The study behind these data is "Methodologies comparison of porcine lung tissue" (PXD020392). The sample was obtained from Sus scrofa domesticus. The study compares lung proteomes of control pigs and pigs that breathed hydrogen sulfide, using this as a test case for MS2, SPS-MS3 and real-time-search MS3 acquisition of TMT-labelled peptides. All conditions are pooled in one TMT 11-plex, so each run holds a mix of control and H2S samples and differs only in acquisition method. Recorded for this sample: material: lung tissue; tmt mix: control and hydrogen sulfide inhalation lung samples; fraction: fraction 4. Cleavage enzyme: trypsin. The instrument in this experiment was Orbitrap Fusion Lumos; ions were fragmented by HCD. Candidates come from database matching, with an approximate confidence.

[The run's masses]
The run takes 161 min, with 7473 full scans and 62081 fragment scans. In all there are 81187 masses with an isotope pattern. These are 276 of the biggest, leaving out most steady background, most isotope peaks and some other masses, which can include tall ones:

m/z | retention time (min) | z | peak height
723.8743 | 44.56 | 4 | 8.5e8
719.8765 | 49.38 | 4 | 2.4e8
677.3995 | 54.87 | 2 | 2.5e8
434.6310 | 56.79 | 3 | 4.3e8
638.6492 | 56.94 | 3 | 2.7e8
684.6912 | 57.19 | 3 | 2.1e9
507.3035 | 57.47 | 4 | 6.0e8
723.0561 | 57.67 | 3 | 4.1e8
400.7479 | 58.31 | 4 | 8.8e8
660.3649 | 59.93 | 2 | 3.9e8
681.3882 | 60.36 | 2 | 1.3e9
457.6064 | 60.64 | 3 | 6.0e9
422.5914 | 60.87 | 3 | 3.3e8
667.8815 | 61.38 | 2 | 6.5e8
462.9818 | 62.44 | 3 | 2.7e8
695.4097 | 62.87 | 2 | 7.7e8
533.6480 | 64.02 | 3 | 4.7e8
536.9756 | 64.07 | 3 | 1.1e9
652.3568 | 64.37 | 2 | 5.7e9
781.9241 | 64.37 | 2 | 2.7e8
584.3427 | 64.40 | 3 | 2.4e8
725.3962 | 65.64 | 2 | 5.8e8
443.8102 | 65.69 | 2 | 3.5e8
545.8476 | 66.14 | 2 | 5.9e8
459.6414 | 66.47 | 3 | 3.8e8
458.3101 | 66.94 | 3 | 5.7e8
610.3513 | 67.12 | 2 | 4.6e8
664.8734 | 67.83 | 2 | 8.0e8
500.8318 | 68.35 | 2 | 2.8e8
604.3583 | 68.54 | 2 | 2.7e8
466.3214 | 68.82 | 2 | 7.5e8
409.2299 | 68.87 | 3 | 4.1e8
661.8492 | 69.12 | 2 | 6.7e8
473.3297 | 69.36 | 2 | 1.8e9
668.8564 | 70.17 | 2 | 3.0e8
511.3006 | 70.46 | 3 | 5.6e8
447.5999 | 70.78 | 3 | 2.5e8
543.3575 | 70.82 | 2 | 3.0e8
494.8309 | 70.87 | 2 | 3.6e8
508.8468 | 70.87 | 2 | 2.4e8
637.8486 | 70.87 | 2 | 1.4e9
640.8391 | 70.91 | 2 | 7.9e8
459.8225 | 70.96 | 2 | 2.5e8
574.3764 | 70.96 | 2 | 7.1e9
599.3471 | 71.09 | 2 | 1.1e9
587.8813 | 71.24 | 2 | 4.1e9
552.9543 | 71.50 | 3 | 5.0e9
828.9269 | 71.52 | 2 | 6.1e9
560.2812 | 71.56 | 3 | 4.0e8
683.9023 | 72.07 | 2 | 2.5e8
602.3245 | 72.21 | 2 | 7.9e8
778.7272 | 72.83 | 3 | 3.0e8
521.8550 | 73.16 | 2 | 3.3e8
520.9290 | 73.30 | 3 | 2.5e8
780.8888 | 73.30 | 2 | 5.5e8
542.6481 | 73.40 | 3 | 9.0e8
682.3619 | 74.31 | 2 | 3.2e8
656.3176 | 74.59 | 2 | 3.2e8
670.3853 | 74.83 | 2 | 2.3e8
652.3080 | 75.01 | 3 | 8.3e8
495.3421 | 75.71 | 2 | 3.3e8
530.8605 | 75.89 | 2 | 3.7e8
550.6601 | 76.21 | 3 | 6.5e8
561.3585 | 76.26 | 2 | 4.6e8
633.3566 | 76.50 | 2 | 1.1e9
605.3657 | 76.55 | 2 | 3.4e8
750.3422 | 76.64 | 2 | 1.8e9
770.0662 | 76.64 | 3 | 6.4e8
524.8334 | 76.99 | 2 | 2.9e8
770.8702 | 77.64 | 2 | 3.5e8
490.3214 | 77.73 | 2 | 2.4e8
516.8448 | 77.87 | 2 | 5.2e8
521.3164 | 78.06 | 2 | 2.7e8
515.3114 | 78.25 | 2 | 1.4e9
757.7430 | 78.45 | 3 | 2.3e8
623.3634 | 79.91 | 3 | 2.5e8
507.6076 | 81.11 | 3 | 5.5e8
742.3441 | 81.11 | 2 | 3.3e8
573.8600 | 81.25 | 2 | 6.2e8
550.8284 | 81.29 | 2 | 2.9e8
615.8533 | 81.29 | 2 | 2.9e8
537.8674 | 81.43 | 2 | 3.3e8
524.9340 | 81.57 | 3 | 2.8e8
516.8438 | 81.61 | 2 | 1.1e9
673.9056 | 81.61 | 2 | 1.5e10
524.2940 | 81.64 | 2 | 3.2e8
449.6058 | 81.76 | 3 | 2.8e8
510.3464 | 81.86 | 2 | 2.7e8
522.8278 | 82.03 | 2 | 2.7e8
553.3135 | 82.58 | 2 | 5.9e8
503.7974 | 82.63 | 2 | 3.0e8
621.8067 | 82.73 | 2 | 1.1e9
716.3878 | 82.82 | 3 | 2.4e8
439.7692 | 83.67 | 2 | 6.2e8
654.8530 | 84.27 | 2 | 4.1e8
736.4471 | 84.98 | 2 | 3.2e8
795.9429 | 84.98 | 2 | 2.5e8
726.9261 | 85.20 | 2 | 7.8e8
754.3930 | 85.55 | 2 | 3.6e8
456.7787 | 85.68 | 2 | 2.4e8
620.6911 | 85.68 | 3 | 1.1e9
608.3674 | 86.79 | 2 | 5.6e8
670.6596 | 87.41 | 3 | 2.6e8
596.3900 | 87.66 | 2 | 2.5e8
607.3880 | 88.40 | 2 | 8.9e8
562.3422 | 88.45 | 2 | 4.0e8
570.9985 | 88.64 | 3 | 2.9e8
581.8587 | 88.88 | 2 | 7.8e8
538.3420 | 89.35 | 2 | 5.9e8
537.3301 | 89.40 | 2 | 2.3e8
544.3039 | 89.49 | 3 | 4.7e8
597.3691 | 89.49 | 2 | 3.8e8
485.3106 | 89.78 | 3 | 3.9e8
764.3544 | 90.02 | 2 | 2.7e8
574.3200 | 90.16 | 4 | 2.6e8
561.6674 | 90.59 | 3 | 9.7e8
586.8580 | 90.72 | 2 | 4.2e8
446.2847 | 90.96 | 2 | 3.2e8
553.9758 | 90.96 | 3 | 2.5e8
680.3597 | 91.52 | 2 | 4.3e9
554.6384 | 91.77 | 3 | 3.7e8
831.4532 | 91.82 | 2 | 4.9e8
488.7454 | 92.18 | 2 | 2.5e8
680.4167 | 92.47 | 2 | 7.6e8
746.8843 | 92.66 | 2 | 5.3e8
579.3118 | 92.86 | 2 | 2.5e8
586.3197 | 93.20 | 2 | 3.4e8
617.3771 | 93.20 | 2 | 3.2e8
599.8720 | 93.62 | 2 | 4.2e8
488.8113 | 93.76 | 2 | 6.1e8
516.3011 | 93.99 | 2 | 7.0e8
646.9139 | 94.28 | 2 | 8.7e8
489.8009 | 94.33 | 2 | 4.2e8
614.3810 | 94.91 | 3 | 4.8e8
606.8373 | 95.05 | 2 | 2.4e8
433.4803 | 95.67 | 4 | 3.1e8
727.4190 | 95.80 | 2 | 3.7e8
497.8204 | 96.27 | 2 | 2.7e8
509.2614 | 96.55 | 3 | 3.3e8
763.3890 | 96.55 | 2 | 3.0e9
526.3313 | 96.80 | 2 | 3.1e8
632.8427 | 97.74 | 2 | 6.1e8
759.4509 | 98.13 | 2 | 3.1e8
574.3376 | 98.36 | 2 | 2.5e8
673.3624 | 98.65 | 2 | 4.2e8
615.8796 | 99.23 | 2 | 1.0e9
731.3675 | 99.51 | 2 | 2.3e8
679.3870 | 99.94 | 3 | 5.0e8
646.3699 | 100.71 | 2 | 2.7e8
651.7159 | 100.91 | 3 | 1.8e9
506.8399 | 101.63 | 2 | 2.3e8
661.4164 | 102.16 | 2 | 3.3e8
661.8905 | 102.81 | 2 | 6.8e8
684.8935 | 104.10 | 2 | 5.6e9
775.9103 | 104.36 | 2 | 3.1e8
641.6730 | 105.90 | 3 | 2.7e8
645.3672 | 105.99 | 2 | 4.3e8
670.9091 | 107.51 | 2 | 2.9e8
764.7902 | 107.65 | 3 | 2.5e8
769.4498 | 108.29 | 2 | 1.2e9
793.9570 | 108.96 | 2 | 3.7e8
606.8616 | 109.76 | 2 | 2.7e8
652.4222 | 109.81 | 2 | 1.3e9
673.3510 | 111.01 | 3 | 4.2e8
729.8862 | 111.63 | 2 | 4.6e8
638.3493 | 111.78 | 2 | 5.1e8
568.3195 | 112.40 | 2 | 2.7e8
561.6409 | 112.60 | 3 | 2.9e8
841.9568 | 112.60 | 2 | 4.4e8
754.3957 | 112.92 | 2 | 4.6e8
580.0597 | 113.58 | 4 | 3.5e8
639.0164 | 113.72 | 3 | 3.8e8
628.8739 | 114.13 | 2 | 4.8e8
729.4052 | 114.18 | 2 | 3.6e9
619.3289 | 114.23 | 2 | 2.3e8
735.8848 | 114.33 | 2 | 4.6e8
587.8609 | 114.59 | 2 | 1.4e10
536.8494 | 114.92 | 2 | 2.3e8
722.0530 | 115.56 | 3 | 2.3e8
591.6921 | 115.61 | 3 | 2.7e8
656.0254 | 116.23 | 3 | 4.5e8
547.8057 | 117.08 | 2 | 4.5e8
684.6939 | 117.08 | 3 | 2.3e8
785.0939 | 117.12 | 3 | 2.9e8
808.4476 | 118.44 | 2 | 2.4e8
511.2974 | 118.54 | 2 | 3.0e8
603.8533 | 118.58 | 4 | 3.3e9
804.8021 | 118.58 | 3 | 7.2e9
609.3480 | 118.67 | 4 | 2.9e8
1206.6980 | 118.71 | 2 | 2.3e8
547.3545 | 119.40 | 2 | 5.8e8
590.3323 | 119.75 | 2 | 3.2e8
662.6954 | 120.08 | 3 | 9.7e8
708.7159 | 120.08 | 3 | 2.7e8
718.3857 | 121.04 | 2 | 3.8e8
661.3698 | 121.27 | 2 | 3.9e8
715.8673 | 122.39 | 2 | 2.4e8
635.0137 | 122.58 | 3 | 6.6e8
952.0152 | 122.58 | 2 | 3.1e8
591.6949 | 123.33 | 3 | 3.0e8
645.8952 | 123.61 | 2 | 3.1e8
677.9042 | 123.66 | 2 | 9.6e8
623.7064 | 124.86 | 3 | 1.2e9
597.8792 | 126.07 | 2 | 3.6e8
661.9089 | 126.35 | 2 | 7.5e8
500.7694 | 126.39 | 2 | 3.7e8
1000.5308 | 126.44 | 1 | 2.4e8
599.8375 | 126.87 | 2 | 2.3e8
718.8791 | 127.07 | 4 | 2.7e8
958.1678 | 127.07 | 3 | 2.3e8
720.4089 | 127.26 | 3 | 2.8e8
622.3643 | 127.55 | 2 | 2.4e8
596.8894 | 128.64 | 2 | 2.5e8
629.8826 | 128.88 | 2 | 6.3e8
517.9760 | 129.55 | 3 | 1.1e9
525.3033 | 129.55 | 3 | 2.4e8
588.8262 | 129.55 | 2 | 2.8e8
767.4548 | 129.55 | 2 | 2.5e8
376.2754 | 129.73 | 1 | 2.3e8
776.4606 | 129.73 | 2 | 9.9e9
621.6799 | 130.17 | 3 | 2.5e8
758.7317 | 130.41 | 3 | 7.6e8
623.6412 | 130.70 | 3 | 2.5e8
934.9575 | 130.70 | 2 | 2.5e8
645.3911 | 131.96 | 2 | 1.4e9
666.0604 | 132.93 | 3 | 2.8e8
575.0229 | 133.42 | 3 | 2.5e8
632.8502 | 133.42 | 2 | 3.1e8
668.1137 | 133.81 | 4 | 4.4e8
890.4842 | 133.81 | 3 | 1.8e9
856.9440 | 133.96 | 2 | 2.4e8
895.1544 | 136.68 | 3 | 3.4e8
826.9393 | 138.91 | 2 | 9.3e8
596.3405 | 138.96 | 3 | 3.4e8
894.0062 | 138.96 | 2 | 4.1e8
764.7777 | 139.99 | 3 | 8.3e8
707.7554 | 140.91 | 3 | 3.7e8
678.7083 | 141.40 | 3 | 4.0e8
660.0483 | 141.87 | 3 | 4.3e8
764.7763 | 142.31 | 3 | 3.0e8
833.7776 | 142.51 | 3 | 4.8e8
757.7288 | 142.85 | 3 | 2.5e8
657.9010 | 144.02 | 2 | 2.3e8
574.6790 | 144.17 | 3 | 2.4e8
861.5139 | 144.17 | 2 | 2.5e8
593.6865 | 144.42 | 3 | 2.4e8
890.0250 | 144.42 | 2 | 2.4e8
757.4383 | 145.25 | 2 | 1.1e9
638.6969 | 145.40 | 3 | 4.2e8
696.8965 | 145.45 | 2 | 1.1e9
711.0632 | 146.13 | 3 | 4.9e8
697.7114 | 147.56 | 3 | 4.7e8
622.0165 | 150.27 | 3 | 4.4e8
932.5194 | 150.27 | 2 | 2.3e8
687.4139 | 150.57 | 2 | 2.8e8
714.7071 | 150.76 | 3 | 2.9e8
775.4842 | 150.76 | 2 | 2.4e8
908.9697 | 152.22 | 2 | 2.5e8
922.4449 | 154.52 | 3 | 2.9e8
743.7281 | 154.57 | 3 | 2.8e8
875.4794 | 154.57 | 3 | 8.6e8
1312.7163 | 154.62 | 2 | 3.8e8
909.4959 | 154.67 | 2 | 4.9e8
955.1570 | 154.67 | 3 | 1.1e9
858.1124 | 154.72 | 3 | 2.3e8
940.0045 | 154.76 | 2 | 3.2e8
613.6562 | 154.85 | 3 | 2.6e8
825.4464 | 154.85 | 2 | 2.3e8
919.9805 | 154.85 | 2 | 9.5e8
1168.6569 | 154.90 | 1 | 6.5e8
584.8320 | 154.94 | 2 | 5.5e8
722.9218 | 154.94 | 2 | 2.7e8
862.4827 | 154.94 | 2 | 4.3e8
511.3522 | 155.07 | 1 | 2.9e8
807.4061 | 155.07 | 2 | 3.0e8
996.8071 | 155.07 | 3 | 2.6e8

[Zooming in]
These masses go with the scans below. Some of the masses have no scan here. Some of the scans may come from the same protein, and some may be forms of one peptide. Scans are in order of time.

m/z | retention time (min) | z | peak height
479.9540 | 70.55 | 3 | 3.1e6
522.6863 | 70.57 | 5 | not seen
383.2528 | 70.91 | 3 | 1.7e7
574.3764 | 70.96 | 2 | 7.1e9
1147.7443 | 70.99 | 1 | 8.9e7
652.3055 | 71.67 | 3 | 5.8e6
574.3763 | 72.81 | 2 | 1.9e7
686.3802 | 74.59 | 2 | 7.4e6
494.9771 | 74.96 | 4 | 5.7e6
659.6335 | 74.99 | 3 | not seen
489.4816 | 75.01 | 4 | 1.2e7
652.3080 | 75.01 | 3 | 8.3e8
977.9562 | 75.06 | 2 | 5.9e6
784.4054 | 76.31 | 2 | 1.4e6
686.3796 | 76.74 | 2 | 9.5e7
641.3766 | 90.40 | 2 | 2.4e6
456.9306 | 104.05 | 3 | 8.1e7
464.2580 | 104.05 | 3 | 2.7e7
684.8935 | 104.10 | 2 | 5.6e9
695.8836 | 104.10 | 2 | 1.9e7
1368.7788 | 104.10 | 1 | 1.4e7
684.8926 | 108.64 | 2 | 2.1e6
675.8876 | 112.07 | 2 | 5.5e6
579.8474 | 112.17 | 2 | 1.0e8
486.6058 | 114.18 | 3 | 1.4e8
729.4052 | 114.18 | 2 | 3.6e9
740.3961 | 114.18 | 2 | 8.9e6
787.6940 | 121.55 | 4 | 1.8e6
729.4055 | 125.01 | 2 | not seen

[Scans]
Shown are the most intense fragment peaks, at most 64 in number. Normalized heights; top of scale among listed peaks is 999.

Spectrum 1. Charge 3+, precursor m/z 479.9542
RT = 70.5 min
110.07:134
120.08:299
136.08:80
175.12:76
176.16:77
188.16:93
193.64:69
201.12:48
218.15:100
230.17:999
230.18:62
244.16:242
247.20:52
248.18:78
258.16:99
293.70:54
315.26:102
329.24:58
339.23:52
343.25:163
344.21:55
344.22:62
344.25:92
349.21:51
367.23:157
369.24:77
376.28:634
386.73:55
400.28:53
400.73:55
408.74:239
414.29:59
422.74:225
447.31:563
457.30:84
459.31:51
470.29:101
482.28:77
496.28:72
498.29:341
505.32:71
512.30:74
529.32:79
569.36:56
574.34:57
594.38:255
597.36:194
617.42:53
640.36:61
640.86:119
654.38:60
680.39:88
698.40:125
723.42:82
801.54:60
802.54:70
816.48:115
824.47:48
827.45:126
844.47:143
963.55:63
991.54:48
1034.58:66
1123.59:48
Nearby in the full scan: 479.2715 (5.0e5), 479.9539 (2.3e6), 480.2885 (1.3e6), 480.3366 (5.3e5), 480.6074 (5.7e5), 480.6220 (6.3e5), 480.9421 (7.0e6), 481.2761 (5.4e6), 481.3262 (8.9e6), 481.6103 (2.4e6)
Possible sequences:
* [TMT6plex]-REVTEFAK[TMT6plex] (0.99)
Source protein: Albumin (ALB, P08835)
Annotated peaks: imm F 120.08, b1++ 193.64, internal-VT 201.12, tag ion 230.17, b2++ 258.16, b4-H2O++ 349.21, y1+ 376.28, b5++ 422.74, y2+ 447.31, b6++ 496.28, b2-NH3+ 498.29, y3+ 594.38, b3-NH3+ 597.36, b4-NH3+ 698.40, y4+ 723.42, a5+ 816.48, y5+ 824.47, b5-NH3+ 827.45, b5+ 844.47, a6+ 963.55, b6+ 991.54

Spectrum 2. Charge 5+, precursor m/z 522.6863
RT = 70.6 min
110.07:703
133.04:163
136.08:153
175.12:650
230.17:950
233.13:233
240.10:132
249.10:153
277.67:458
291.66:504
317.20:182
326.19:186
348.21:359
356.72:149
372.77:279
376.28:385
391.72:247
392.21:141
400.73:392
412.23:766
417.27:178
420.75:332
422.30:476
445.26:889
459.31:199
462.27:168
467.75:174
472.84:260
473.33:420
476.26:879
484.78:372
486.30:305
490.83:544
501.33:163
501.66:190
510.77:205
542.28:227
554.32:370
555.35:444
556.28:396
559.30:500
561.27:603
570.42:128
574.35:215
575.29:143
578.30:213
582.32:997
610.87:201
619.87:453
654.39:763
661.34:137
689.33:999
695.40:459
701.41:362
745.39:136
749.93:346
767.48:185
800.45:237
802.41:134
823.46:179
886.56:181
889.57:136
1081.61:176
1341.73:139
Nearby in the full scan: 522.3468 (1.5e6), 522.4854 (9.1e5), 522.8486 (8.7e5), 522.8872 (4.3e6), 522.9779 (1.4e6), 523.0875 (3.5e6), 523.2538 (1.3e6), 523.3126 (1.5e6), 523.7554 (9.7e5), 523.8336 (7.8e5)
Possible sequences:
* [TMT6plex]-SQHLQQC[Carbamidomethyl]PYEEHVK[TMT6plex]LVR (0.99)
Source protein: Albumin (ALB, P08835)
Annotated peaks: imm H 110.07, imm C(cam) 133.04, imm Y 136.08, y1+ 175.12, tag ion 230.17, b3++ 291.66, b1+ 317.20, b4++ 348.21, y4++ 372.77, b5++ 412.23, a2+ 417.27, y5++ 422.30, b2+ 445.26, b6-NH3++ 467.75, b6++ 476.26, y6++ 490.83, a3+ 554.32, y7++ 555.35, b7++ 556.28, internal-VK[TMT6plex]L 570.42, b3+ 582.32, y8-H2O++ 610.87, y8++ 619.87, b4+ 695.40, y9++ 701.41, y10++ 749.93, b5+ 823.46

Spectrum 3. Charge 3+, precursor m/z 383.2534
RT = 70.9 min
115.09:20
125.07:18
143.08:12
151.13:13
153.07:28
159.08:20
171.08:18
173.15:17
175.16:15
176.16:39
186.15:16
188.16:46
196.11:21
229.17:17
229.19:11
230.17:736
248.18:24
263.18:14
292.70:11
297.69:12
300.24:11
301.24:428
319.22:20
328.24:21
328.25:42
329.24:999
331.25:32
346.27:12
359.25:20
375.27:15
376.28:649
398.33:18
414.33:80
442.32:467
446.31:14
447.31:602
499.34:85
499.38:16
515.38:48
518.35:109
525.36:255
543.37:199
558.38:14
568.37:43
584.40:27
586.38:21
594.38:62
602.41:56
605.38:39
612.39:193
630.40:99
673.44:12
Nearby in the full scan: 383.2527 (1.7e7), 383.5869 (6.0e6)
Possible sequences:
* [TMT6plex]-VLTSAAK[TMT6plex] (0.99)
Source protein: Albumin (ALB, P08835)
Annotated peaks: internal-AA-CO 115.09, internal-AA 143.08, internal-SA 159.08, tag ion 230.17, a1+ 301.24, b1+ 329.24, y1-NH3+ 359.25, y1+ 376.28, a2+ 414.33, b2+ 442.32, y2+ 447.31, a3+ 515.38, y3+ 518.35, b3-H2O+ 525.36, b3+ 543.37, a4+ 602.41, y4+ 605.38, b4-H2O+ 612.39, b4+ 630.40

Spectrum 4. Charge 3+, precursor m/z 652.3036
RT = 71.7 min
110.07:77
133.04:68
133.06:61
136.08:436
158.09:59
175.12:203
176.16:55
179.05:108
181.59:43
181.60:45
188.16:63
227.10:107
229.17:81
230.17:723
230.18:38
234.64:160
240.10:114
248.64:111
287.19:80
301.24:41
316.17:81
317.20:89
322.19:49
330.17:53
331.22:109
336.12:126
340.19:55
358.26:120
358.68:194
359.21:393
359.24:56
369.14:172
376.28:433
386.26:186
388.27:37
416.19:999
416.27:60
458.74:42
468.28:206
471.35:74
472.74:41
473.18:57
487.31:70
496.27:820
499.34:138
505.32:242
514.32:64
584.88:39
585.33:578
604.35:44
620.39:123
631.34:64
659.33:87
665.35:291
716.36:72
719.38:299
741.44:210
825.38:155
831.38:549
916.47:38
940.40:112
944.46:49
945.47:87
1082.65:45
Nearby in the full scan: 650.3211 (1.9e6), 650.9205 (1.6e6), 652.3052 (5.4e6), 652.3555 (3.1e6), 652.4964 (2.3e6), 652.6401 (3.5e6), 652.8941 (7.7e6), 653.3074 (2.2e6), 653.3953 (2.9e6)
Possible sequences:
* [TMT6plex]-EHYGDLADC[Carbamidomethyl]C[Carbamidomethyl]EK[TMT6plex] (0.99)
Source protein: Albumin (ALB, P08835)
Annotated peaks: imm H 110.07, imm C(cam) 133.04, imm Y 136.08, tag ion 230.17, b2++ 248.64, b3++ 330.17, a1+ 331.22, internal-YGD 336.12, y1-H2O+ 358.26, b4++ 358.68, b1+ 359.21, y1+ 376.28, b5++ 416.19, a2+ 468.28, b6++ 472.74, internal-HYGD 473.18, y2-H2O+ 487.31, b2+ 496.27, y2+ 505.32, a3+ 631.34, b3+ 659.33, y3+ 665.35, b4+ 716.36, y4+ 825.38, b5+ 831.38, a6+ 916.47, y5+ 940.40, b6+ 944.46
Likely interfering peptide: [TMT6plex]-SVTSDPELAR, charge 2, m/z 652.36; its peaks: y1+ 175.12, y3+ 359.24, b2+ 416.27, y5+ 585.33, b4+ 604.35, b5+ 719.38, b7+ 945.47

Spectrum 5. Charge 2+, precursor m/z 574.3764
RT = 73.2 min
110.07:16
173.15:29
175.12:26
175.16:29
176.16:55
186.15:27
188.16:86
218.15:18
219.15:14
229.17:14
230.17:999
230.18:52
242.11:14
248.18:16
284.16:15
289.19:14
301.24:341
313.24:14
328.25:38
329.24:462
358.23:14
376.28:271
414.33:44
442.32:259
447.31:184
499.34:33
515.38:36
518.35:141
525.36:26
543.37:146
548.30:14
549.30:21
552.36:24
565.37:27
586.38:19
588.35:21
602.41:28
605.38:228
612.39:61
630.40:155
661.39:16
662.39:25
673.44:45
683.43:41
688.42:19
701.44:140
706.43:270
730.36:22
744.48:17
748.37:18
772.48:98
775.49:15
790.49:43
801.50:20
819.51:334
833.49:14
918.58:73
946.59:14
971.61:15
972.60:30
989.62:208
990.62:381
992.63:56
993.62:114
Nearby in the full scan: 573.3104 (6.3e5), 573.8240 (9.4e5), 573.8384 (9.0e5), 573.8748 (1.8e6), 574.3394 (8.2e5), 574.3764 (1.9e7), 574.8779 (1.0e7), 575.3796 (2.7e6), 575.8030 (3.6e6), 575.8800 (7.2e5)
Same neutral mass as scan 3, at another charge, but 2 min later. The peaks in common include that scan's b1+, b2+, b3+, b4+, y1+, y2+, y3+ and y4+.
Possible sequences:
* [TMT6plex]-VLTSAAK[TMT6plex] (0.99)
Source protein: Albumin (ALB, P08835)
Annotated peaks: tag ion 230.17, a1+ 301.24, b1+ 329.24, y1+ 376.28, a2+ 414.33, b2+ 442.32, y2+ 447.31, a3+ 515.38, y3+ 518.35, b3-H2O+ 525.36, b3+ 543.37, p-H2O++ 565.37, y4-NH3+ 588.35, a4+ 602.41, y4+ 605.38, b4-H2O+ 612.39, b4+ 630.40, a5+ 673.44, b5-H2O+ 683.43, y5-H2O+ 688.42, b5+ 701.44, y5+ 706.43, a6+ 744.48, b6+ 772.48, y6-H2O+ 801.50, y6+ 819.51

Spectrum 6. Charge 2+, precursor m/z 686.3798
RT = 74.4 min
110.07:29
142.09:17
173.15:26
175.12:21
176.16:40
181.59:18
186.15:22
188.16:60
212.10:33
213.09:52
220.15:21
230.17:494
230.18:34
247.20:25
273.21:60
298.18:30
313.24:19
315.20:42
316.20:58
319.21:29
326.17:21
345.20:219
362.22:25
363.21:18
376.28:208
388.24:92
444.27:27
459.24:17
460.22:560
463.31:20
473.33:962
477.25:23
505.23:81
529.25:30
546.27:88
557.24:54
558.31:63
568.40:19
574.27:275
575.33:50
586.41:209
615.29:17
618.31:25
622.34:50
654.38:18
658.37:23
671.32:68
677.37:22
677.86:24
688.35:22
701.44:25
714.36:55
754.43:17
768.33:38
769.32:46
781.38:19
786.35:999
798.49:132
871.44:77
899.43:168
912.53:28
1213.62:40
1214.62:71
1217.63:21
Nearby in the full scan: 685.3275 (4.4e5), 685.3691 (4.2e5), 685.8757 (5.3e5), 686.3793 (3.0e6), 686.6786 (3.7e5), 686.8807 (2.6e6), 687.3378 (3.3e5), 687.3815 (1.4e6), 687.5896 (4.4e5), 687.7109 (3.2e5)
Possible sequences:
* [TMT6plex]-N[Deamidated]DNPDIPK[TMT6plex] (0.99)
Source protein: Albumin (ALB, P08835)
Annotated peaks: internal-NP 212.10, internal-PD 213.09, tag ion 230.17, internal-PDI 326.17, b1+ 345.20, y1+ 376.28, b2+ 460.22, y2+ 473.33, a3+ 546.27, b3-NH3+ 557.24, y3-H2O+ 568.40, b3+ 574.27, y3+ 586.41, b4+ 671.32, p-H2O++ 677.37, p-NH3++ 677.86, y4+ 701.44, b5-H2O+ 768.33, b5-NH3+ 769.32, b5+ 786.35, y5+ 798.49, a6+ 871.44, b6+ 899.43, y6+ 912.53

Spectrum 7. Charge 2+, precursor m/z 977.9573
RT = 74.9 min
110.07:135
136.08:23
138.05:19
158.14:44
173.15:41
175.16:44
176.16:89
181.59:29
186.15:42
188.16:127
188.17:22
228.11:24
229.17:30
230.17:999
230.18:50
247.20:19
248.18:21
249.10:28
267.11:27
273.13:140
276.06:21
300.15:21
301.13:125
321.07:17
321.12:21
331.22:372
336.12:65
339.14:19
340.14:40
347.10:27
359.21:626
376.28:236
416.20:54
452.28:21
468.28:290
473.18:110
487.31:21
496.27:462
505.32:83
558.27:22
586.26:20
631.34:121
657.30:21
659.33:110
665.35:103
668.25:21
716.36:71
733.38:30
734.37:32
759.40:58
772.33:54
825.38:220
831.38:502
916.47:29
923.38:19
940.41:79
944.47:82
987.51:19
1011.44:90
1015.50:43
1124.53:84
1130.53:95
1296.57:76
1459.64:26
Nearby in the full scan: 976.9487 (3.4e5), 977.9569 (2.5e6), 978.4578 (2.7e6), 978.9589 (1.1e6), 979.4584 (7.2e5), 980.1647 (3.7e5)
Same neutral mass as scan 4, at another charge, but 3 min later. The peaks in common include scan 4's b4+, b5+, b6+, y1+, y2+, y3+, y4+ and y5+.
Possible sequences:
* [TMT6plex]-EHYGDLADC[Carbamidomethyl]C[Carbamidomethyl]EK[TMT6plex] (0.99)
Source protein: Albumin (ALB, P08835)
Annotated peaks: imm H 110.07, imm Y 136.08, tag ion 230.17, internal-HY-CO 273.13, internal-DC[Carbamidomethyl] 276.06, internal-DLA 300.15, internal-HY 301.13, internal-C[Carbamidomethyl]C[Carbamidomethyl] 321.07, a1+ 331.22, internal-YGD 336.12, internal-ADC[Carbamidomethyl] 347.10, b1+ 359.21, y1+ 376.28, a2+ 468.28, internal-HYGD 473.18, y2-H2O+ 487.31, b2+ 496.27, y2+ 505.32, a3+ 631.34, b3+ 659.33, y3+ 665.35, b4+ 716.36, y4+ 825.38, b5+ 831.38, a6+ 916.47, y5-NH3+ 923.38, y5+ 940.41, b6+ 944.47, a7+ 987.51, y6+ 1011.44, b7+ 1015.50, y7+ 1124.53, b8+ 1130.53, y9+ 1296.57, y10+ 1459.64

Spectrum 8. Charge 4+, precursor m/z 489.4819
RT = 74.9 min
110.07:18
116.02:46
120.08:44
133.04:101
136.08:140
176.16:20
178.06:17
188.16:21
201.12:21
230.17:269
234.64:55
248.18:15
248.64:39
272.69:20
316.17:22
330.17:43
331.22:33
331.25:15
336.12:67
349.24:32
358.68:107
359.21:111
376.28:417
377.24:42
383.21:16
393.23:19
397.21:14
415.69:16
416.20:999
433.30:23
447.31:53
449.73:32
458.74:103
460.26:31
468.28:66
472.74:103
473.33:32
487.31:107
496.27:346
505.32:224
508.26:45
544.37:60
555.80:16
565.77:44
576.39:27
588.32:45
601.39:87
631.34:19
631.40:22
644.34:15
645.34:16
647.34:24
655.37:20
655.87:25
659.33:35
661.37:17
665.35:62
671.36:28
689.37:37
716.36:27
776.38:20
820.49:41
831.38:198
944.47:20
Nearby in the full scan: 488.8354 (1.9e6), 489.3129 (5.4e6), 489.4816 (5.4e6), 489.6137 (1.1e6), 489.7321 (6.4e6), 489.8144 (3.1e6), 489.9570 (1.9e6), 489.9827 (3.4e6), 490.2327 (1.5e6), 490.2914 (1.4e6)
Same neutral mass as scan 7, in a different charge state and at about the same time. The peaks in common include that scan's b2+, b3+, b4+, b5+, b6+, y1+, y2+ and y3+.
Possible sequences:
* [TMT6plex]-EHYGDLADC[Carbamidomethyl]C[Carbamidomethyl]EK[TMT6plex] (0.99)
Source protein: Albumin (ALB, P08835)
Annotated peaks: imm H 110.07, imm C(cam) 133.04, imm Y 136.08, tag ion 230.17, b2++ 248.64, b3++ 330.17, a1+ 331.22, internal-YGD 336.12, b4++ 358.68, b1+ 359.21, y1+ 376.28, b5++ 416.20, a2+ 468.28, b6++ 472.74, y2-H2O+ 487.31, b2+ 496.27, y2+ 505.32, b7++ 508.26, b8++ 565.77, a3+ 631.34, y3-H2O+ 647.34, b3+ 659.33, y3+ 665.35, b4+ 716.36, b5+ 831.38, b6+ 944.47
Likely interfering peptide: [TMT6plex]-TEQTFSPAK[TMT6plex], charge 3, m/z 489.61; its peaks: y2+ 447.31, b2+ 460.26, y3+ 544.37, b3+ 588.32, y4+ 631.40, b4+ 689.37

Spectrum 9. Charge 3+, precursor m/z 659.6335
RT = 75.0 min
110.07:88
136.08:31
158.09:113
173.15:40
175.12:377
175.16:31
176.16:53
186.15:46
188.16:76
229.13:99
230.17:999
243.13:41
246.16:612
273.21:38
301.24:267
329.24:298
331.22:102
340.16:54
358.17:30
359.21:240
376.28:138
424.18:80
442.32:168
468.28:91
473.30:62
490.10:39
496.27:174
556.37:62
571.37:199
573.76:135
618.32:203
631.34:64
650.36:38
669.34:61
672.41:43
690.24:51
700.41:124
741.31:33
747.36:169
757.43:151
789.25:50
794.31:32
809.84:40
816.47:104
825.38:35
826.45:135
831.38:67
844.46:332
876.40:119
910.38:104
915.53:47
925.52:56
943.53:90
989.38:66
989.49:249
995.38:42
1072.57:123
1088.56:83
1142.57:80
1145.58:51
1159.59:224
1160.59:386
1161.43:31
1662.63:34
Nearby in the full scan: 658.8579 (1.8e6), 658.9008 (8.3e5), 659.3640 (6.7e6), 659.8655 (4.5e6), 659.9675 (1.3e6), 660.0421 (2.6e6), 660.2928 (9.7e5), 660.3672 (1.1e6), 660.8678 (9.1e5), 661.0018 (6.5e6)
Possible sequences:
* [TMT6plex]-EHYGDLADC[Carbamidomethyl]C[Carbamidomethyl]EK[TMT6plex] plus a sodium ion in place of a proton (+21.982 Da), site not determined (0.40)
Source protein: Albumin (ALB, P08835), if the peptide is right
Annotated peaks: imm H 110.07, imm Y 136.08, tag ion 230.17, a1+ 331.22, b1+ 359.21, y1+ 376.28, a2+ 468.28, b2+ 496.27, y7++ 573.76, a3+ 631.34, y10++ 741.31, y11++ 809.84, y4+ 825.38, b5+ 831.38

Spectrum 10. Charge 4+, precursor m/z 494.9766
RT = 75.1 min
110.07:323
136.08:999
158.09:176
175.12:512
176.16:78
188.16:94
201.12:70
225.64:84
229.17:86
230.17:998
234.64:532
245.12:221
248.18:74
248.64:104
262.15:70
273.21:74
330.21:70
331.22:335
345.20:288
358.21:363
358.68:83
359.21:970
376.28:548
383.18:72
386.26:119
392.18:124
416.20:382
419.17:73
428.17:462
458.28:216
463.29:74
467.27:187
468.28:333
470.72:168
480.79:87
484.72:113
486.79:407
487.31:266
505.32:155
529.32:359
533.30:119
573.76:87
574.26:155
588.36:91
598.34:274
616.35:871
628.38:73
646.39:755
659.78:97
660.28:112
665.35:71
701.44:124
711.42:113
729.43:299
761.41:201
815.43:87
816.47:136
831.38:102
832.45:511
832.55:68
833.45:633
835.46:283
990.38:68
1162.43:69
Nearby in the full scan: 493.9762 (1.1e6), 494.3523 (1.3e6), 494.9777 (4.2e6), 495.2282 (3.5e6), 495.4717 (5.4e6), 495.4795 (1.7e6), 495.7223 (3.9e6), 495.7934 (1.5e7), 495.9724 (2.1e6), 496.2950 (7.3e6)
Compared with scan 7, the neutral mass is about 21.98 Da heavier. Shared peaks include scan 7's b1+, b5+, y1+, y2+ and y3+.
Possible sequences:
* [TMT6plex]-EHYGDLADC[Carbamidomethyl]C[Carbamidomethyl]EK[TMT6plex] with a sodium ion in place of a proton (+21.982 Da); the site is not settled (0.90)
Source protein: Albumin (ALB, P08835)
Annotated peaks: imm H 110.07, imm Y 136.08, tag ion 230.17, b2++ 248.64, a1+ 331.22, b4++ 358.68, b1+ 359.21, y1+ 376.28, b5++ 416.20, a2+ 468.28, y2-H2O+ 487.31, y2+ 505.32, y7++ 573.76, y9++ 659.78, y9++ isotope 660.28, y3+ 665.35, b5+ 831.38

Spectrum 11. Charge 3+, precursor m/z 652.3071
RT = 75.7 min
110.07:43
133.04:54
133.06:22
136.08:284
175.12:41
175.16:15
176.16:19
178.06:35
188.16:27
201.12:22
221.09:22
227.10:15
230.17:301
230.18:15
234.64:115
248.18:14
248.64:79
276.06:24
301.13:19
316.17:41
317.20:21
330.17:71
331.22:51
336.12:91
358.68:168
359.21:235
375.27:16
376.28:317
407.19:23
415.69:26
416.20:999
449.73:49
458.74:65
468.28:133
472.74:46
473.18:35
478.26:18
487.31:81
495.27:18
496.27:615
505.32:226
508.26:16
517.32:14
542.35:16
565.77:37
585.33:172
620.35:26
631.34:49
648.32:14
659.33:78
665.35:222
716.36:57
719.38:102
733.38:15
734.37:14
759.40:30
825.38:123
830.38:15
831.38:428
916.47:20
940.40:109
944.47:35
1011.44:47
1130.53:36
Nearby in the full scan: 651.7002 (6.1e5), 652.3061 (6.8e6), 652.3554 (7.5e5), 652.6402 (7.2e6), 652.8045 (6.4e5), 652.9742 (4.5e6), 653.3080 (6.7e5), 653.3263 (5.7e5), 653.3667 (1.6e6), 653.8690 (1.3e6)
Same neutral mass as scan 7, at another charge. Shared peaks include scan 7's b6+, b8+, y1+, y2+, y3+, y4+, y5+ and y6+.
Possible sequences:
* [TMT6plex]-EHYGDLADC[Carbamidomethyl]C[Carbamidomethyl]EK[TMT6plex] (0.99)
Source protein: Albumin (ALB, P08835)
Annotated peaks: imm H 110.07, imm C(cam) 133.04, imm Y 136.08, internal-YG 221.09, tag ion 230.17, b2++ 248.64, internal-DC[Carbamidomethyl] 276.06, internal-HY 301.13, b3++ 330.17, a1+ 331.22, internal-YGD 336.12, b4++ 358.68, b1+ 359.21, y1+ 376.28, b5-H2O++ 407.19, b5++ 416.20, a2+ 468.28, b6++ 472.74, internal-HYGD 473.18, b2-H2O+ 478.26, y2-H2O+ 487.31, b2+ 496.27, y2+ 505.32, b7++ 508.26, b8++ 565.77, a3+ 631.34, y3-NH3+ 648.32, b3+ 659.33, y3+ 665.35, b4+ 716.36, y4+ 825.38, b5+ 831.38, a6+ 916.47, y5+ 940.40, b6+ 944.47, y6+ 1011.44, b8+ 1130.53

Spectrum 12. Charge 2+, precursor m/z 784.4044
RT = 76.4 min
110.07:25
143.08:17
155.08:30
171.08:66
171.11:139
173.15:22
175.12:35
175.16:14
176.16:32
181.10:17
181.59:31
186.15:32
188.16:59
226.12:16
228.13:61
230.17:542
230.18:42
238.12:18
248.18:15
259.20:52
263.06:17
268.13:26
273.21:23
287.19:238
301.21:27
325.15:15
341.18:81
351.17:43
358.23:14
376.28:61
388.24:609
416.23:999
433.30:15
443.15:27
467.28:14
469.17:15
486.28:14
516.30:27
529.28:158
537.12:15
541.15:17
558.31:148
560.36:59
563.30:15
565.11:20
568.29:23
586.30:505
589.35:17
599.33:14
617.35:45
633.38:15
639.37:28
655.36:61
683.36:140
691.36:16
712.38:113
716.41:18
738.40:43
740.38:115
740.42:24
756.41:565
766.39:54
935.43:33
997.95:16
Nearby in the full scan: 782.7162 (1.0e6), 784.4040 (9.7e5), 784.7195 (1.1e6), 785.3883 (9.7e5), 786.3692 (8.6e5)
Possible sequences:
* [TMT6plex]-ADFQEDEQK[TMT6plex] (0.95)
Source protein: Albumin (ALB, P08835)
Annotated peaks: tag ion 230.17, a1+ 273.21, b1+ 301.21, y1+ 376.28, a2+ 388.24, b2+ 416.23, b3+ 563.30, y3+ 633.38, b4+ 691.36, b6+ 935.43

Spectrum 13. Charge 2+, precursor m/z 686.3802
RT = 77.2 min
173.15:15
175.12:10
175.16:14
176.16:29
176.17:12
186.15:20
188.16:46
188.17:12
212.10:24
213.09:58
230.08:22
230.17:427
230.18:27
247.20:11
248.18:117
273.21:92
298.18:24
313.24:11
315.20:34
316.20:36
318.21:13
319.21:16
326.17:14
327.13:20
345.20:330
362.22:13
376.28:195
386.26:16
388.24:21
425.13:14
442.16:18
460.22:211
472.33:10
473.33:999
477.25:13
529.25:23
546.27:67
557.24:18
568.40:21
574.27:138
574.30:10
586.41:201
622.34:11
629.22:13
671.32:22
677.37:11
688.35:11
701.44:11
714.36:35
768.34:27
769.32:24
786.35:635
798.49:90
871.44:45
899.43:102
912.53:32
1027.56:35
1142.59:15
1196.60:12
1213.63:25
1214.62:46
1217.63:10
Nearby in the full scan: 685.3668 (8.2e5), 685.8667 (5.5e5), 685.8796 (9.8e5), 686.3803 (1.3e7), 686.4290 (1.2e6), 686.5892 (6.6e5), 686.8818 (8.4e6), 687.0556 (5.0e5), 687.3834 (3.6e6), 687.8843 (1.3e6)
The same precursor as scan 6, but 3 min later. Shared peaks include scan 6's b5+, b6+, y1+, y2+, y3+, y4+, y5+ and y6+.
Possible sequences:
* [TMT6plex]-N[Deamidated]DNPDIPK[TMT6plex] (0.99)
Source protein: Albumin (ALB, P08835)
Annotated peaks: internal-NP 212.10, internal-PD 213.09, internal-DN 230.08, tag ion 230.17, internal-PDI 326.17, internal-DNP 327.13, b1+ 345.20, y1+ 376.28, internal-DNPD 442.16, b2+ 460.22, y2+ 473.33, a3+ 546.27, b3-NH3+ 557.24, y3-H2O+ 568.40, b3+ 574.27, y3+ 586.41, b4+ 671.32, p-H2O++ 677.37, y4+ 701.44, b5-H2O+ 768.34, b5-NH3+ 769.32, b5+ 786.35, y5+ 798.49, a6+ 871.44, b6+ 899.43, y6+ 912.53, y7+ 1027.56

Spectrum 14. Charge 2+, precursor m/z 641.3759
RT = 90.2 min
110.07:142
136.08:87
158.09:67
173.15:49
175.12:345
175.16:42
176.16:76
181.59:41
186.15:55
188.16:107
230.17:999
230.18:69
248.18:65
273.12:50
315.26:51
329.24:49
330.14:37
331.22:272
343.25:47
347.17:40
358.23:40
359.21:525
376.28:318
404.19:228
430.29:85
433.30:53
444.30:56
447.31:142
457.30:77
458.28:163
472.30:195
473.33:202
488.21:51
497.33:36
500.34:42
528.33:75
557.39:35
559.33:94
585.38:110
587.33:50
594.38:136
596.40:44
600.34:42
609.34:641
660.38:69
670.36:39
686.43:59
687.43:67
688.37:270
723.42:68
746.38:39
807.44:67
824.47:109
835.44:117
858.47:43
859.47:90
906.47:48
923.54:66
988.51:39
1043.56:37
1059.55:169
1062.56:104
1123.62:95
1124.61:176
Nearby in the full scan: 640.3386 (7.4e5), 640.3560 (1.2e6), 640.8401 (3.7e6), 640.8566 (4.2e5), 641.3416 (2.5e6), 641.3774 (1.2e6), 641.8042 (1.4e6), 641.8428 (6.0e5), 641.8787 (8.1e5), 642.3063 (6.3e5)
Against scan 1, the neutral mass is about 156.10 Da lighter. Recurring here: scan 1's y1+, y2+, y3+, y4+ and y5+. Shifted by that mass: that scan's b5+ to 688.37 (b4+ here), b6+ to 835.44 (b5+ here).
Possible sequences:
* [TMT6plex]-EVTEFAK[TMT6plex] (0.99)
Source protein: Albumin (ALB, P08835)
Annotated peaks: tag ion 230.17, a1+ 331.22, b1+ 359.21, y1+ 376.28, a2+ 430.29, y2+ 447.31, b2+ 458.28, b3+ 559.33, y3+ 594.38, a4+ 660.38, b4-H2O+ 670.36, b4+ 688.37, y4+ 723.42, y5-NH3+ 807.44, y5+ 824.47, b5+ 835.44, b6+ 906.47, y6+ 923.54

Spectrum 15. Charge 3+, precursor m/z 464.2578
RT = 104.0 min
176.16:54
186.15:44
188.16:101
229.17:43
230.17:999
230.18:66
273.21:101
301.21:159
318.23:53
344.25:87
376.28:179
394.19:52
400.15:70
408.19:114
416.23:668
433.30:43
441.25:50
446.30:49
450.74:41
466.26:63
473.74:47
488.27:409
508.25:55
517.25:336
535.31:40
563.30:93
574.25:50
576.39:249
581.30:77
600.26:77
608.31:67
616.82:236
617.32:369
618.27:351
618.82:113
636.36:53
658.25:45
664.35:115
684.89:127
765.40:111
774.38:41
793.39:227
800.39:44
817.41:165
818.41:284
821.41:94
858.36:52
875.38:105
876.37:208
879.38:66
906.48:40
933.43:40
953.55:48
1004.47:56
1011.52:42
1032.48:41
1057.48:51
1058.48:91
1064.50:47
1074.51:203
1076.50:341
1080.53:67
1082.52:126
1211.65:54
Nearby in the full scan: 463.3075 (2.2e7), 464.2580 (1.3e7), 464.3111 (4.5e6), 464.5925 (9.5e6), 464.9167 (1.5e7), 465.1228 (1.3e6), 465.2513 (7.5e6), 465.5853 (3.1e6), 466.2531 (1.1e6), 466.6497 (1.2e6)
Possible sequences:
* [TMT6plex]-ADFTEISK[TMT6plex] and a sodium ion in place of a proton (+21.982 Da), position not fixed by the fragments (0.90)
Source protein: Albumin (ALB, P08835)
Annotated peaks: tag ion 230.17, a1+ 273.21, b1+ 301.21, y1+ 376.28, internal-FTE[Cation:Na] 400.15, b2+ 416.23, y6++ 488.27, a3+ 535.31, b3+ 563.30, y3+ 576.39, a4+ 636.36, b4+ 664.35

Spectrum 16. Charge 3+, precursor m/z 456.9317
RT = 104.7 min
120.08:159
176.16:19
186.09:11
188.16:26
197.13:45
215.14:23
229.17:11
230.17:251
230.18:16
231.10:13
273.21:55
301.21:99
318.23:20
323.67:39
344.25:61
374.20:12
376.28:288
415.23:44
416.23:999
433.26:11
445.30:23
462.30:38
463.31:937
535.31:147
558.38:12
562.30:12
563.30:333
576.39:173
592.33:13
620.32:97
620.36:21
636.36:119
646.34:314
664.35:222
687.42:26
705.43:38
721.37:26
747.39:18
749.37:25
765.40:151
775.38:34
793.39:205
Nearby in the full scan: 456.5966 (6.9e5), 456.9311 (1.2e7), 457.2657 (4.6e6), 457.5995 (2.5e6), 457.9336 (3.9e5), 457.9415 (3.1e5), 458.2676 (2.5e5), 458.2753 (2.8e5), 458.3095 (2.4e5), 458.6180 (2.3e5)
Relative to scan 15, the neutral mass is about 21.98 Da lighter. Recurring here: that scan's b1+, b2+, b3+, b4+, y1+ and y3+.
Possible sequences:
* [TMT6plex]-ADFTEISK[TMT6plex] (0.99)
Source protein: Albumin (ALB, P08835)
Annotated peaks: imm F 120.08, tag ion 230.17, internal-TE 231.10, a1+ 273.21, b1+ 301.21, y1+ 376.28, b2+ 416.23, y2-H2O+ 445.30, y2+ 463.31, a3+ 535.31, y3-H2O+ 558.38, b3+ 563.30, y3+ 576.39, a4+ 636.36, b4-H2O+ 646.34, b4+ 664.35, y4-H2O+ 687.42, y4+ 705.43, a5+ 765.40, b5-H2O+ 775.38, b5+ 793.39

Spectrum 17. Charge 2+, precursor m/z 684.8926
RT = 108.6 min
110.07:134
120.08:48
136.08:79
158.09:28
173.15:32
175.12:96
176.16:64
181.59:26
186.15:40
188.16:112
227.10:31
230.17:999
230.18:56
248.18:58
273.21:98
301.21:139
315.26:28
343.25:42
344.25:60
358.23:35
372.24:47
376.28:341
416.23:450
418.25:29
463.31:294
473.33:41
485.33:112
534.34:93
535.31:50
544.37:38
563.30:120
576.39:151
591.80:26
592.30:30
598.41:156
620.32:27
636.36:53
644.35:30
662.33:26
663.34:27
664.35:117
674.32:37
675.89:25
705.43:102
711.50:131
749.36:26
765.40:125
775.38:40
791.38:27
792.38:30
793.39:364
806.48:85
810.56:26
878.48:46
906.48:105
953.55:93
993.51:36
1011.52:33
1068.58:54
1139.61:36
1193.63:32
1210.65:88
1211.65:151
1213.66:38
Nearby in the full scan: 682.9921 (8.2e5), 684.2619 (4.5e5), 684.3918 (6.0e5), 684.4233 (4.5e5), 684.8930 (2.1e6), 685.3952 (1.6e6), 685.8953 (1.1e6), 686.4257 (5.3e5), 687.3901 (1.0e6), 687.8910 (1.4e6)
Same neutral mass as scan 16, in a different charge state, but 4 min later. The peaks in common include that scan's b2+, b3+, b4+, b5+, y1+, y2+, y3+ and y4+.
Possible sequences:
* [TMT6plex]-ADFTEISK[TMT6plex] (0.99)
Source protein: Albumin (ALB, P08835)
Annotated peaks: imm F 120.08, tag ion 230.17, a1+ 273.21, b1+ 301.21, y1+ 376.28, b2+ 416.23, y2+ 463.31, a3+ 535.31, b3+ 563.30, y3+ 576.39, a4+ 636.36, b4+ 664.35, p-H2O++ 675.89, y4+ 705.43, a5+ 765.40, b5-H2O+ 775.38, b5+ 793.39, y5+ 806.48, a6+ 878.48, b6+ 906.48, y6+ 953.55, b7+ 993.51, y7+ 1068.58

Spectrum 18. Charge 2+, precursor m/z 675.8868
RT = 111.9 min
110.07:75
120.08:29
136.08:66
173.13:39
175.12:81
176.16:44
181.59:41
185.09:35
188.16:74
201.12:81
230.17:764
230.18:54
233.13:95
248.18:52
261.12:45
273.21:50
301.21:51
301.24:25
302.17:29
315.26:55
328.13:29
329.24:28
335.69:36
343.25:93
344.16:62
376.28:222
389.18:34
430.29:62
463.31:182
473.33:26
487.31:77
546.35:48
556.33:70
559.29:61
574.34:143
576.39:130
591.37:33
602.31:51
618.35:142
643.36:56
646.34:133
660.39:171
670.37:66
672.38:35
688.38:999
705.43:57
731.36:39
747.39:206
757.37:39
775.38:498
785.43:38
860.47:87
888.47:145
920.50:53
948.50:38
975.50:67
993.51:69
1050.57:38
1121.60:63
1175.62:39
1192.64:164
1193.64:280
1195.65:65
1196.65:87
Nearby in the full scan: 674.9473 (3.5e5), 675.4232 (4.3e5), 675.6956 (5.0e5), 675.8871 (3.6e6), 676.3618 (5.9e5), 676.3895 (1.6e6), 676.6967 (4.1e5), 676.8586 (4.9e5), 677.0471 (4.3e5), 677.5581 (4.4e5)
Against scan 17, the neutral mass is about 18.01 Da lighter. The peaks in common include that scan's b1+, y1+, y2+, y3+ and y4+. Moved by the same mass: that scan's b4+ to 646.34, b5+ to 775.38, b6+ to 888.47, b7+ to 975.50, y7+ to 1050.57.
Possible sequences:
* [TMT6plex]-ADFT[Dehydrated]EISK[TMT6plex] (0.50)
* [TMT6plex]-AD[Dehydrated]FTEISK[TMT6plex] (0.35)
These differ only in where the modification sits.
Source protein: Albumin (ALB, P08835)
Annotated peaks (top candidate): imm F 120.08, tag ion 230.17, a1+ 273.21, b1+ 301.21, y1+ 376.28, y2+ 463.31, y3+ 576.39, a4+ 618.35, b4+ 646.34, y4+ 705.43, a5+ 747.39, b5-H2O+ 757.37, b5+ 775.38, a6+ 860.47, b6+ 888.47, b7+ 975.50, y7+ 1050.57

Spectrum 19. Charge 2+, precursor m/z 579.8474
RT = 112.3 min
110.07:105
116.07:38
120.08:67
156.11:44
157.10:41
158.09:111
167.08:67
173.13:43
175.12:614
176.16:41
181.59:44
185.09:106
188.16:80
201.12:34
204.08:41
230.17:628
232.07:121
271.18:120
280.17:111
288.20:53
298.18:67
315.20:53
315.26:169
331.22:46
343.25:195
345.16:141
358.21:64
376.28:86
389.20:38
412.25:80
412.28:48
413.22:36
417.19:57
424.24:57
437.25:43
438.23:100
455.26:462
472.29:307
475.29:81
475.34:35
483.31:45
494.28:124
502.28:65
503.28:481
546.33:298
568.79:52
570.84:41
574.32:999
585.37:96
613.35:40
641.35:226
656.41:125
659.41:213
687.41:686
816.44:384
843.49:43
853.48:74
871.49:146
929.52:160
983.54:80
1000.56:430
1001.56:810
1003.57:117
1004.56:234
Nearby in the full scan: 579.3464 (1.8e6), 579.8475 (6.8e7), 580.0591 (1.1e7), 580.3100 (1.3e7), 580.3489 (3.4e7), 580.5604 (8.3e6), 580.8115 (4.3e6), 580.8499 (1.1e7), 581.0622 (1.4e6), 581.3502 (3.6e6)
Possible sequences:
* [TMT6plex]-LC[Carbamidomethyl]AIPSLR (0.99)
Source protein: Albumin (ALB, P08835)
Annotated peaks: internal-PS-CO 157.10, y1-NH3+ 158.09, internal-PS-H2O 167.08, internal-SL-CO 173.13, y1+ 175.12, internal-PS 185.09, internal-SL 201.12, internal-C[Carbamidomethyl]A-CO 204.08, tag ion 230.17, internal-C[Carbamidomethyl]A 232.07, y2-NH3+ 271.18, internal-IPS-H2O 280.17, y2+ 288.20, internal-IPS 298.18, a1+ 315.26, b1+ 343.25, internal-C[Carbamidomethyl]AI 345.16, y3-NH3+ 358.21, y4-NH3+ 455.26, y4+ 472.29, a2+ 475.29, b2+ 503.28, a3+ 546.33, p-H2O++ 570.84, b3+ 574.32, y5+ 585.37, y6+ 656.41, a4+ 659.41, b4+ 687.41, y7+ 816.44, a6+ 843.49, b6-H2O+ 853.48, b6+ 871.49

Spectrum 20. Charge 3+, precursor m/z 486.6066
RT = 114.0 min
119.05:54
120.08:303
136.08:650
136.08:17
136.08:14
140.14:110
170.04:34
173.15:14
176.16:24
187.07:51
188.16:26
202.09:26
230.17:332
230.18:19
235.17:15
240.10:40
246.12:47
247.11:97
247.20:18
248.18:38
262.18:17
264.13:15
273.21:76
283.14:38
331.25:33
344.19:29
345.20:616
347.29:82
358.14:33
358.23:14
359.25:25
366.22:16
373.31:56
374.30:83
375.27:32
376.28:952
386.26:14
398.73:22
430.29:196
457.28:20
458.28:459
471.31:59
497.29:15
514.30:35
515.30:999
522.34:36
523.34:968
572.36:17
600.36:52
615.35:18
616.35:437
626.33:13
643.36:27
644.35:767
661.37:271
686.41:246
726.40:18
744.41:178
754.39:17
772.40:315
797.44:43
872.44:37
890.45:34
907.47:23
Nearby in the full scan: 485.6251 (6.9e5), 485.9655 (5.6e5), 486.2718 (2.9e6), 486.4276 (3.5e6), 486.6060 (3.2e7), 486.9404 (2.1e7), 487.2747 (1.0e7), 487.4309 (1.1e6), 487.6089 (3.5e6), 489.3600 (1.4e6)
Possible sequences:
* [TMT6plex]-DLGEQYFK[TMT6plex] (0.99)
Source protein: Albumin (ALB, P08835)
Annotated peaks: imm F 120.08, imm Y 136.08, internal-GE 187.07, tag ion 230.17, y2++ 262.18, b1+ 345.20, y1-NH3+ 359.25, y1+ 376.28, a2+ 430.29, b2+ 458.28, b3-H2O+ 497.29, b3+ 515.30, y2+ 523.34, a4+ 616.35, b4-H2O+ 626.33, b4+ 644.35, y3+ 686.41, a5+ 744.41, b5-H2O+ 754.39, b5+ 772.40, y4-NH3+ 797.44

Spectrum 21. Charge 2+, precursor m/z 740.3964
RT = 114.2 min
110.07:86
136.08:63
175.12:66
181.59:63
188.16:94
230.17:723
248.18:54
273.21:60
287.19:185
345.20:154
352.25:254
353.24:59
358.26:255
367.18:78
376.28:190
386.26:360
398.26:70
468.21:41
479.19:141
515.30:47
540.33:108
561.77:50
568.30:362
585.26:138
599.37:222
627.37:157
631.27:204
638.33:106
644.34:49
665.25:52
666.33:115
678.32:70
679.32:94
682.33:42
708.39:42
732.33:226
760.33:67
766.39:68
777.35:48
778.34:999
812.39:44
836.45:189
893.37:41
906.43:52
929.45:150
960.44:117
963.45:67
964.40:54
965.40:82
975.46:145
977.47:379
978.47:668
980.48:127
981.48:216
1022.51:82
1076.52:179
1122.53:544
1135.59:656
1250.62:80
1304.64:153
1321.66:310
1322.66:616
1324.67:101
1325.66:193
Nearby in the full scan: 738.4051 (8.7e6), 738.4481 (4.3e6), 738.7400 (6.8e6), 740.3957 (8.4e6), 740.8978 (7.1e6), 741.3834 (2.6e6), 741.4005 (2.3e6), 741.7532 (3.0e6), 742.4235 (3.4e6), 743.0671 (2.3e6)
Possible sequences: no reliable match

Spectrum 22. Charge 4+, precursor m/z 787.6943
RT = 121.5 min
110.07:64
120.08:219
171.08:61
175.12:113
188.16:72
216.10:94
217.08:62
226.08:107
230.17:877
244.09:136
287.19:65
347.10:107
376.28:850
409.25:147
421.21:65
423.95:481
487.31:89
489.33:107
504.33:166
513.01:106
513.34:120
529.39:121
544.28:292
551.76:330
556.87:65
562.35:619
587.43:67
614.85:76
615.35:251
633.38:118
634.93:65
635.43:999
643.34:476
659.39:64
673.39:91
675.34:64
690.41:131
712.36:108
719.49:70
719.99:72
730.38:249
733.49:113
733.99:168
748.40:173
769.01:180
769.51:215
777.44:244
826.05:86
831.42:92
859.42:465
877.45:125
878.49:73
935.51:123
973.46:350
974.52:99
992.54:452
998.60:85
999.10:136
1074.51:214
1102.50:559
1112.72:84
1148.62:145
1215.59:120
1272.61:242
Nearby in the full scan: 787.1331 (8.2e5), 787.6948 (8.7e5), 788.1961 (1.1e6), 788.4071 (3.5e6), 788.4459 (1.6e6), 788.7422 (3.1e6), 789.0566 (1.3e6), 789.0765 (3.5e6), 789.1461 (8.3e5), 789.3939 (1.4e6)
Possible sequences:
* [TMT6plex]-K[TMT6plex]LK[TMT6plex]PDPVALC[Carbamidomethyl]ADFQEDEQK[TMT6plex] (0.99)
Source protein: Albumin (ALB, P08835)
Annotated peaks: imm F 120.08, tag ion 230.17, internal-C[Carbamidomethyl]AD 347.10, y1+ 376.28, b5+++ 423.95, y2-NH3+ 487.31, b7+++ 489.33, y2+ 504.33, b8+++ 513.01, b8+++ isotope 513.34, b3++ 529.39, b1+ 587.43, y3+ 633.38, b5++ 635.43, b7++ 733.49, b7++ isotope 733.99, y4+ 748.40, b8++ 769.01, b8++ isotope 769.51, y5+ 877.45, b12++ 998.60, b12++ isotope 999.10

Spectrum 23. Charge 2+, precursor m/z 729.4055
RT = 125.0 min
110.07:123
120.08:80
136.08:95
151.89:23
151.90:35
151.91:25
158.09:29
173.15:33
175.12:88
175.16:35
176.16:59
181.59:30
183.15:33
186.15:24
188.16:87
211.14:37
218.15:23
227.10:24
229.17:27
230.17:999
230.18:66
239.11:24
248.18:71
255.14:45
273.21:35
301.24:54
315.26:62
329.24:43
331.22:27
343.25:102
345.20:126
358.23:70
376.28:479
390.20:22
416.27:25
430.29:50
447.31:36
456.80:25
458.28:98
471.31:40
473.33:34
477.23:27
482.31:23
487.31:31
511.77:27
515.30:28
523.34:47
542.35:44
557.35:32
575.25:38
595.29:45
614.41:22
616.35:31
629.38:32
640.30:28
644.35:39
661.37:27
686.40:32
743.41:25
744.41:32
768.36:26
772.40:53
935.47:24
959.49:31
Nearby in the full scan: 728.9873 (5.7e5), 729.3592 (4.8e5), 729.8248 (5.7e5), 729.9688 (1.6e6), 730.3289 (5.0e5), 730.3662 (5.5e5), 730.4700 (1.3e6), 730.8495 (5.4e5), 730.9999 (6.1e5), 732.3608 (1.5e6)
The same neutral mass as scan 20, in a different charge state, but 11 min later. Recurring here: that scan's b1+, b2+, b3+, b4+, b5+, y1+, y2+ and y3+.
Possible sequences:
* [TMT6plex]-DLGEQYFK[TMT6plex] (0.99)
Source protein: Albumin (ALB, P08835)
Annotated peaks: imm F 120.08, imm Y 136.08, tag ion 230.17, b1+ 345.20, y1+ 376.28, a2+ 430.29, b2+ 458.28, a3+ 487.31, b3+ 515.30, y2+ 523.34, a4+ 616.35, b4+ 644.35, y3+ 686.40, a5+ 744.41, b5+ 772.40, b6+ 935.47

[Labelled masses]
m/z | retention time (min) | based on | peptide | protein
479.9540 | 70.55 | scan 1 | [TMT6plex]-REVTEFAK[TMT6plex] | ALB
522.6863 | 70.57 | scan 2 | [TMT6plex]-SQHLQQC[Carbamidomethyl]PYEEHVK[TMT6plex]LVR | ALB
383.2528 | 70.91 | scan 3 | [TMT6plex]-VLTSAAK[TMT6plex] | ALB
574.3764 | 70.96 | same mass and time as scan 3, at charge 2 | [TMT6plex]-VLTSAAK[TMT6plex] | ALB
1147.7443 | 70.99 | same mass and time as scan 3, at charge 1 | [TMT6plex]-VLTSAAK[TMT6plex] | ALB
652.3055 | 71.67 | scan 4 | [TMT6plex]-EHYGDLADC[Carbamidomethyl]C[Carbamidomethyl]EK[TMT6plex] | ALB
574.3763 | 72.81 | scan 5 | [TMT6plex]-VLTSAAK[TMT6plex] | ALB
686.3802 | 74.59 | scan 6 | [TMT6plex]-N[Deamidated]DNPDIPK[TMT6plex] | ALB
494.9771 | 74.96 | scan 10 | [TMT6plex]-EHYGDLADC[Carbamidomethyl]C[Carbamidomethyl]EK[TMT6plex] plus a sodium ion in place of a proton (+21.982 Da), site not determined | ALB
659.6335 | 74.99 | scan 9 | [TMT6plex]-EHYGDLADC[Carbamidomethyl]C[Carbamidomethyl]EK[TMT6plex] with a sodium ion in place of a proton (+21.982 Da) (unlocalised) (only a guess) | ALB, if the peptide is right
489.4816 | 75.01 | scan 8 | [TMT6plex]-EHYGDLADC[Carbamidomethyl]C[Carbamidomethyl]EK[TMT6plex] | ALB
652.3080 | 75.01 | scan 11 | [TMT6plex]-EHYGDLADC[Carbamidomethyl]C[Carbamidomethyl]EK[TMT6plex] | ALB
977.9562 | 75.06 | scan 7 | [TMT6plex]-EHYGDLADC[Carbamidomethyl]C[Carbamidomethyl]EK[TMT6plex] | ALB
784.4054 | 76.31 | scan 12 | [TMT6plex]-ADFQEDEQK[TMT6plex] | ALB
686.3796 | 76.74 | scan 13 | [TMT6plex]-N[Deamidated]DNPDIPK[TMT6plex] | ALB
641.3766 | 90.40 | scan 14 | [TMT6plex]-EVTEFAK[TMT6plex] | ALB
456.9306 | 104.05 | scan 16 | [TMT6plex]-ADFTEISK[TMT6plex] | ALB
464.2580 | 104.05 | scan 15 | [TMT6plex]-ADFTEISK[TMT6plex] plus a sodium ion in place of a proton (+21.982 Da), site not determined | ALB
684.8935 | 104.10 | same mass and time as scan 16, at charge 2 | [TMT6plex]-ADFTEISK[TMT6plex] | ALB
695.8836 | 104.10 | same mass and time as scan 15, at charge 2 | [TMT6plex]-ADFTEISK[TMT6plex] with a sodium ion in place of a proton (+21.982 Da); the site is not settled | ALB
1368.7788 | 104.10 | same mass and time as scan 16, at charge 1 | [TMT6plex]-ADFTEISK[TMT6plex] | ALB
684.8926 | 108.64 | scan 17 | [TMT6plex]-ADFTEISK[TMT6plex] | ALB
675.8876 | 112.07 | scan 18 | [TMT6plex]-ADFT[Dehydrated]EISK[TMT6plex] (site uncertain) | ALB
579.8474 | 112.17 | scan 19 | [TMT6plex]-LC[Carbamidomethyl]AIPSLR | ALB
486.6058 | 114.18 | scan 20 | [TMT6plex]-DLGEQYFK[TMT6plex] | ALB
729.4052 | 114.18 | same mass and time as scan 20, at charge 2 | [TMT6plex]-DLGEQYFK[TMT6plex] | ALB
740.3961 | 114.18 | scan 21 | unknown | -
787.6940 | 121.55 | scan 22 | [TMT6plex]-K[TMT6plex]LK[TMT6plex]PDPVALC[Carbamidomethyl]ADFQEDEQK[TMT6plex] | ALB
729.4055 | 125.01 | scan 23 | [TMT6plex]-DLGEQYFK[TMT6plex] | ALB

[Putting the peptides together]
- Scans 1, 2, 3, 4, 5, 6, 7, 8, 10, 11, 12, 13, 14, 15, 16, 17, 18, 19, 20, 22 and 23: 11 peptides of Albumin (ALB, P08835). These scans cover residues 37-44, 52-75, 98-117, 131-156, 212-218 and 249-256 of its 607 residues. Scan 9 may belong here too.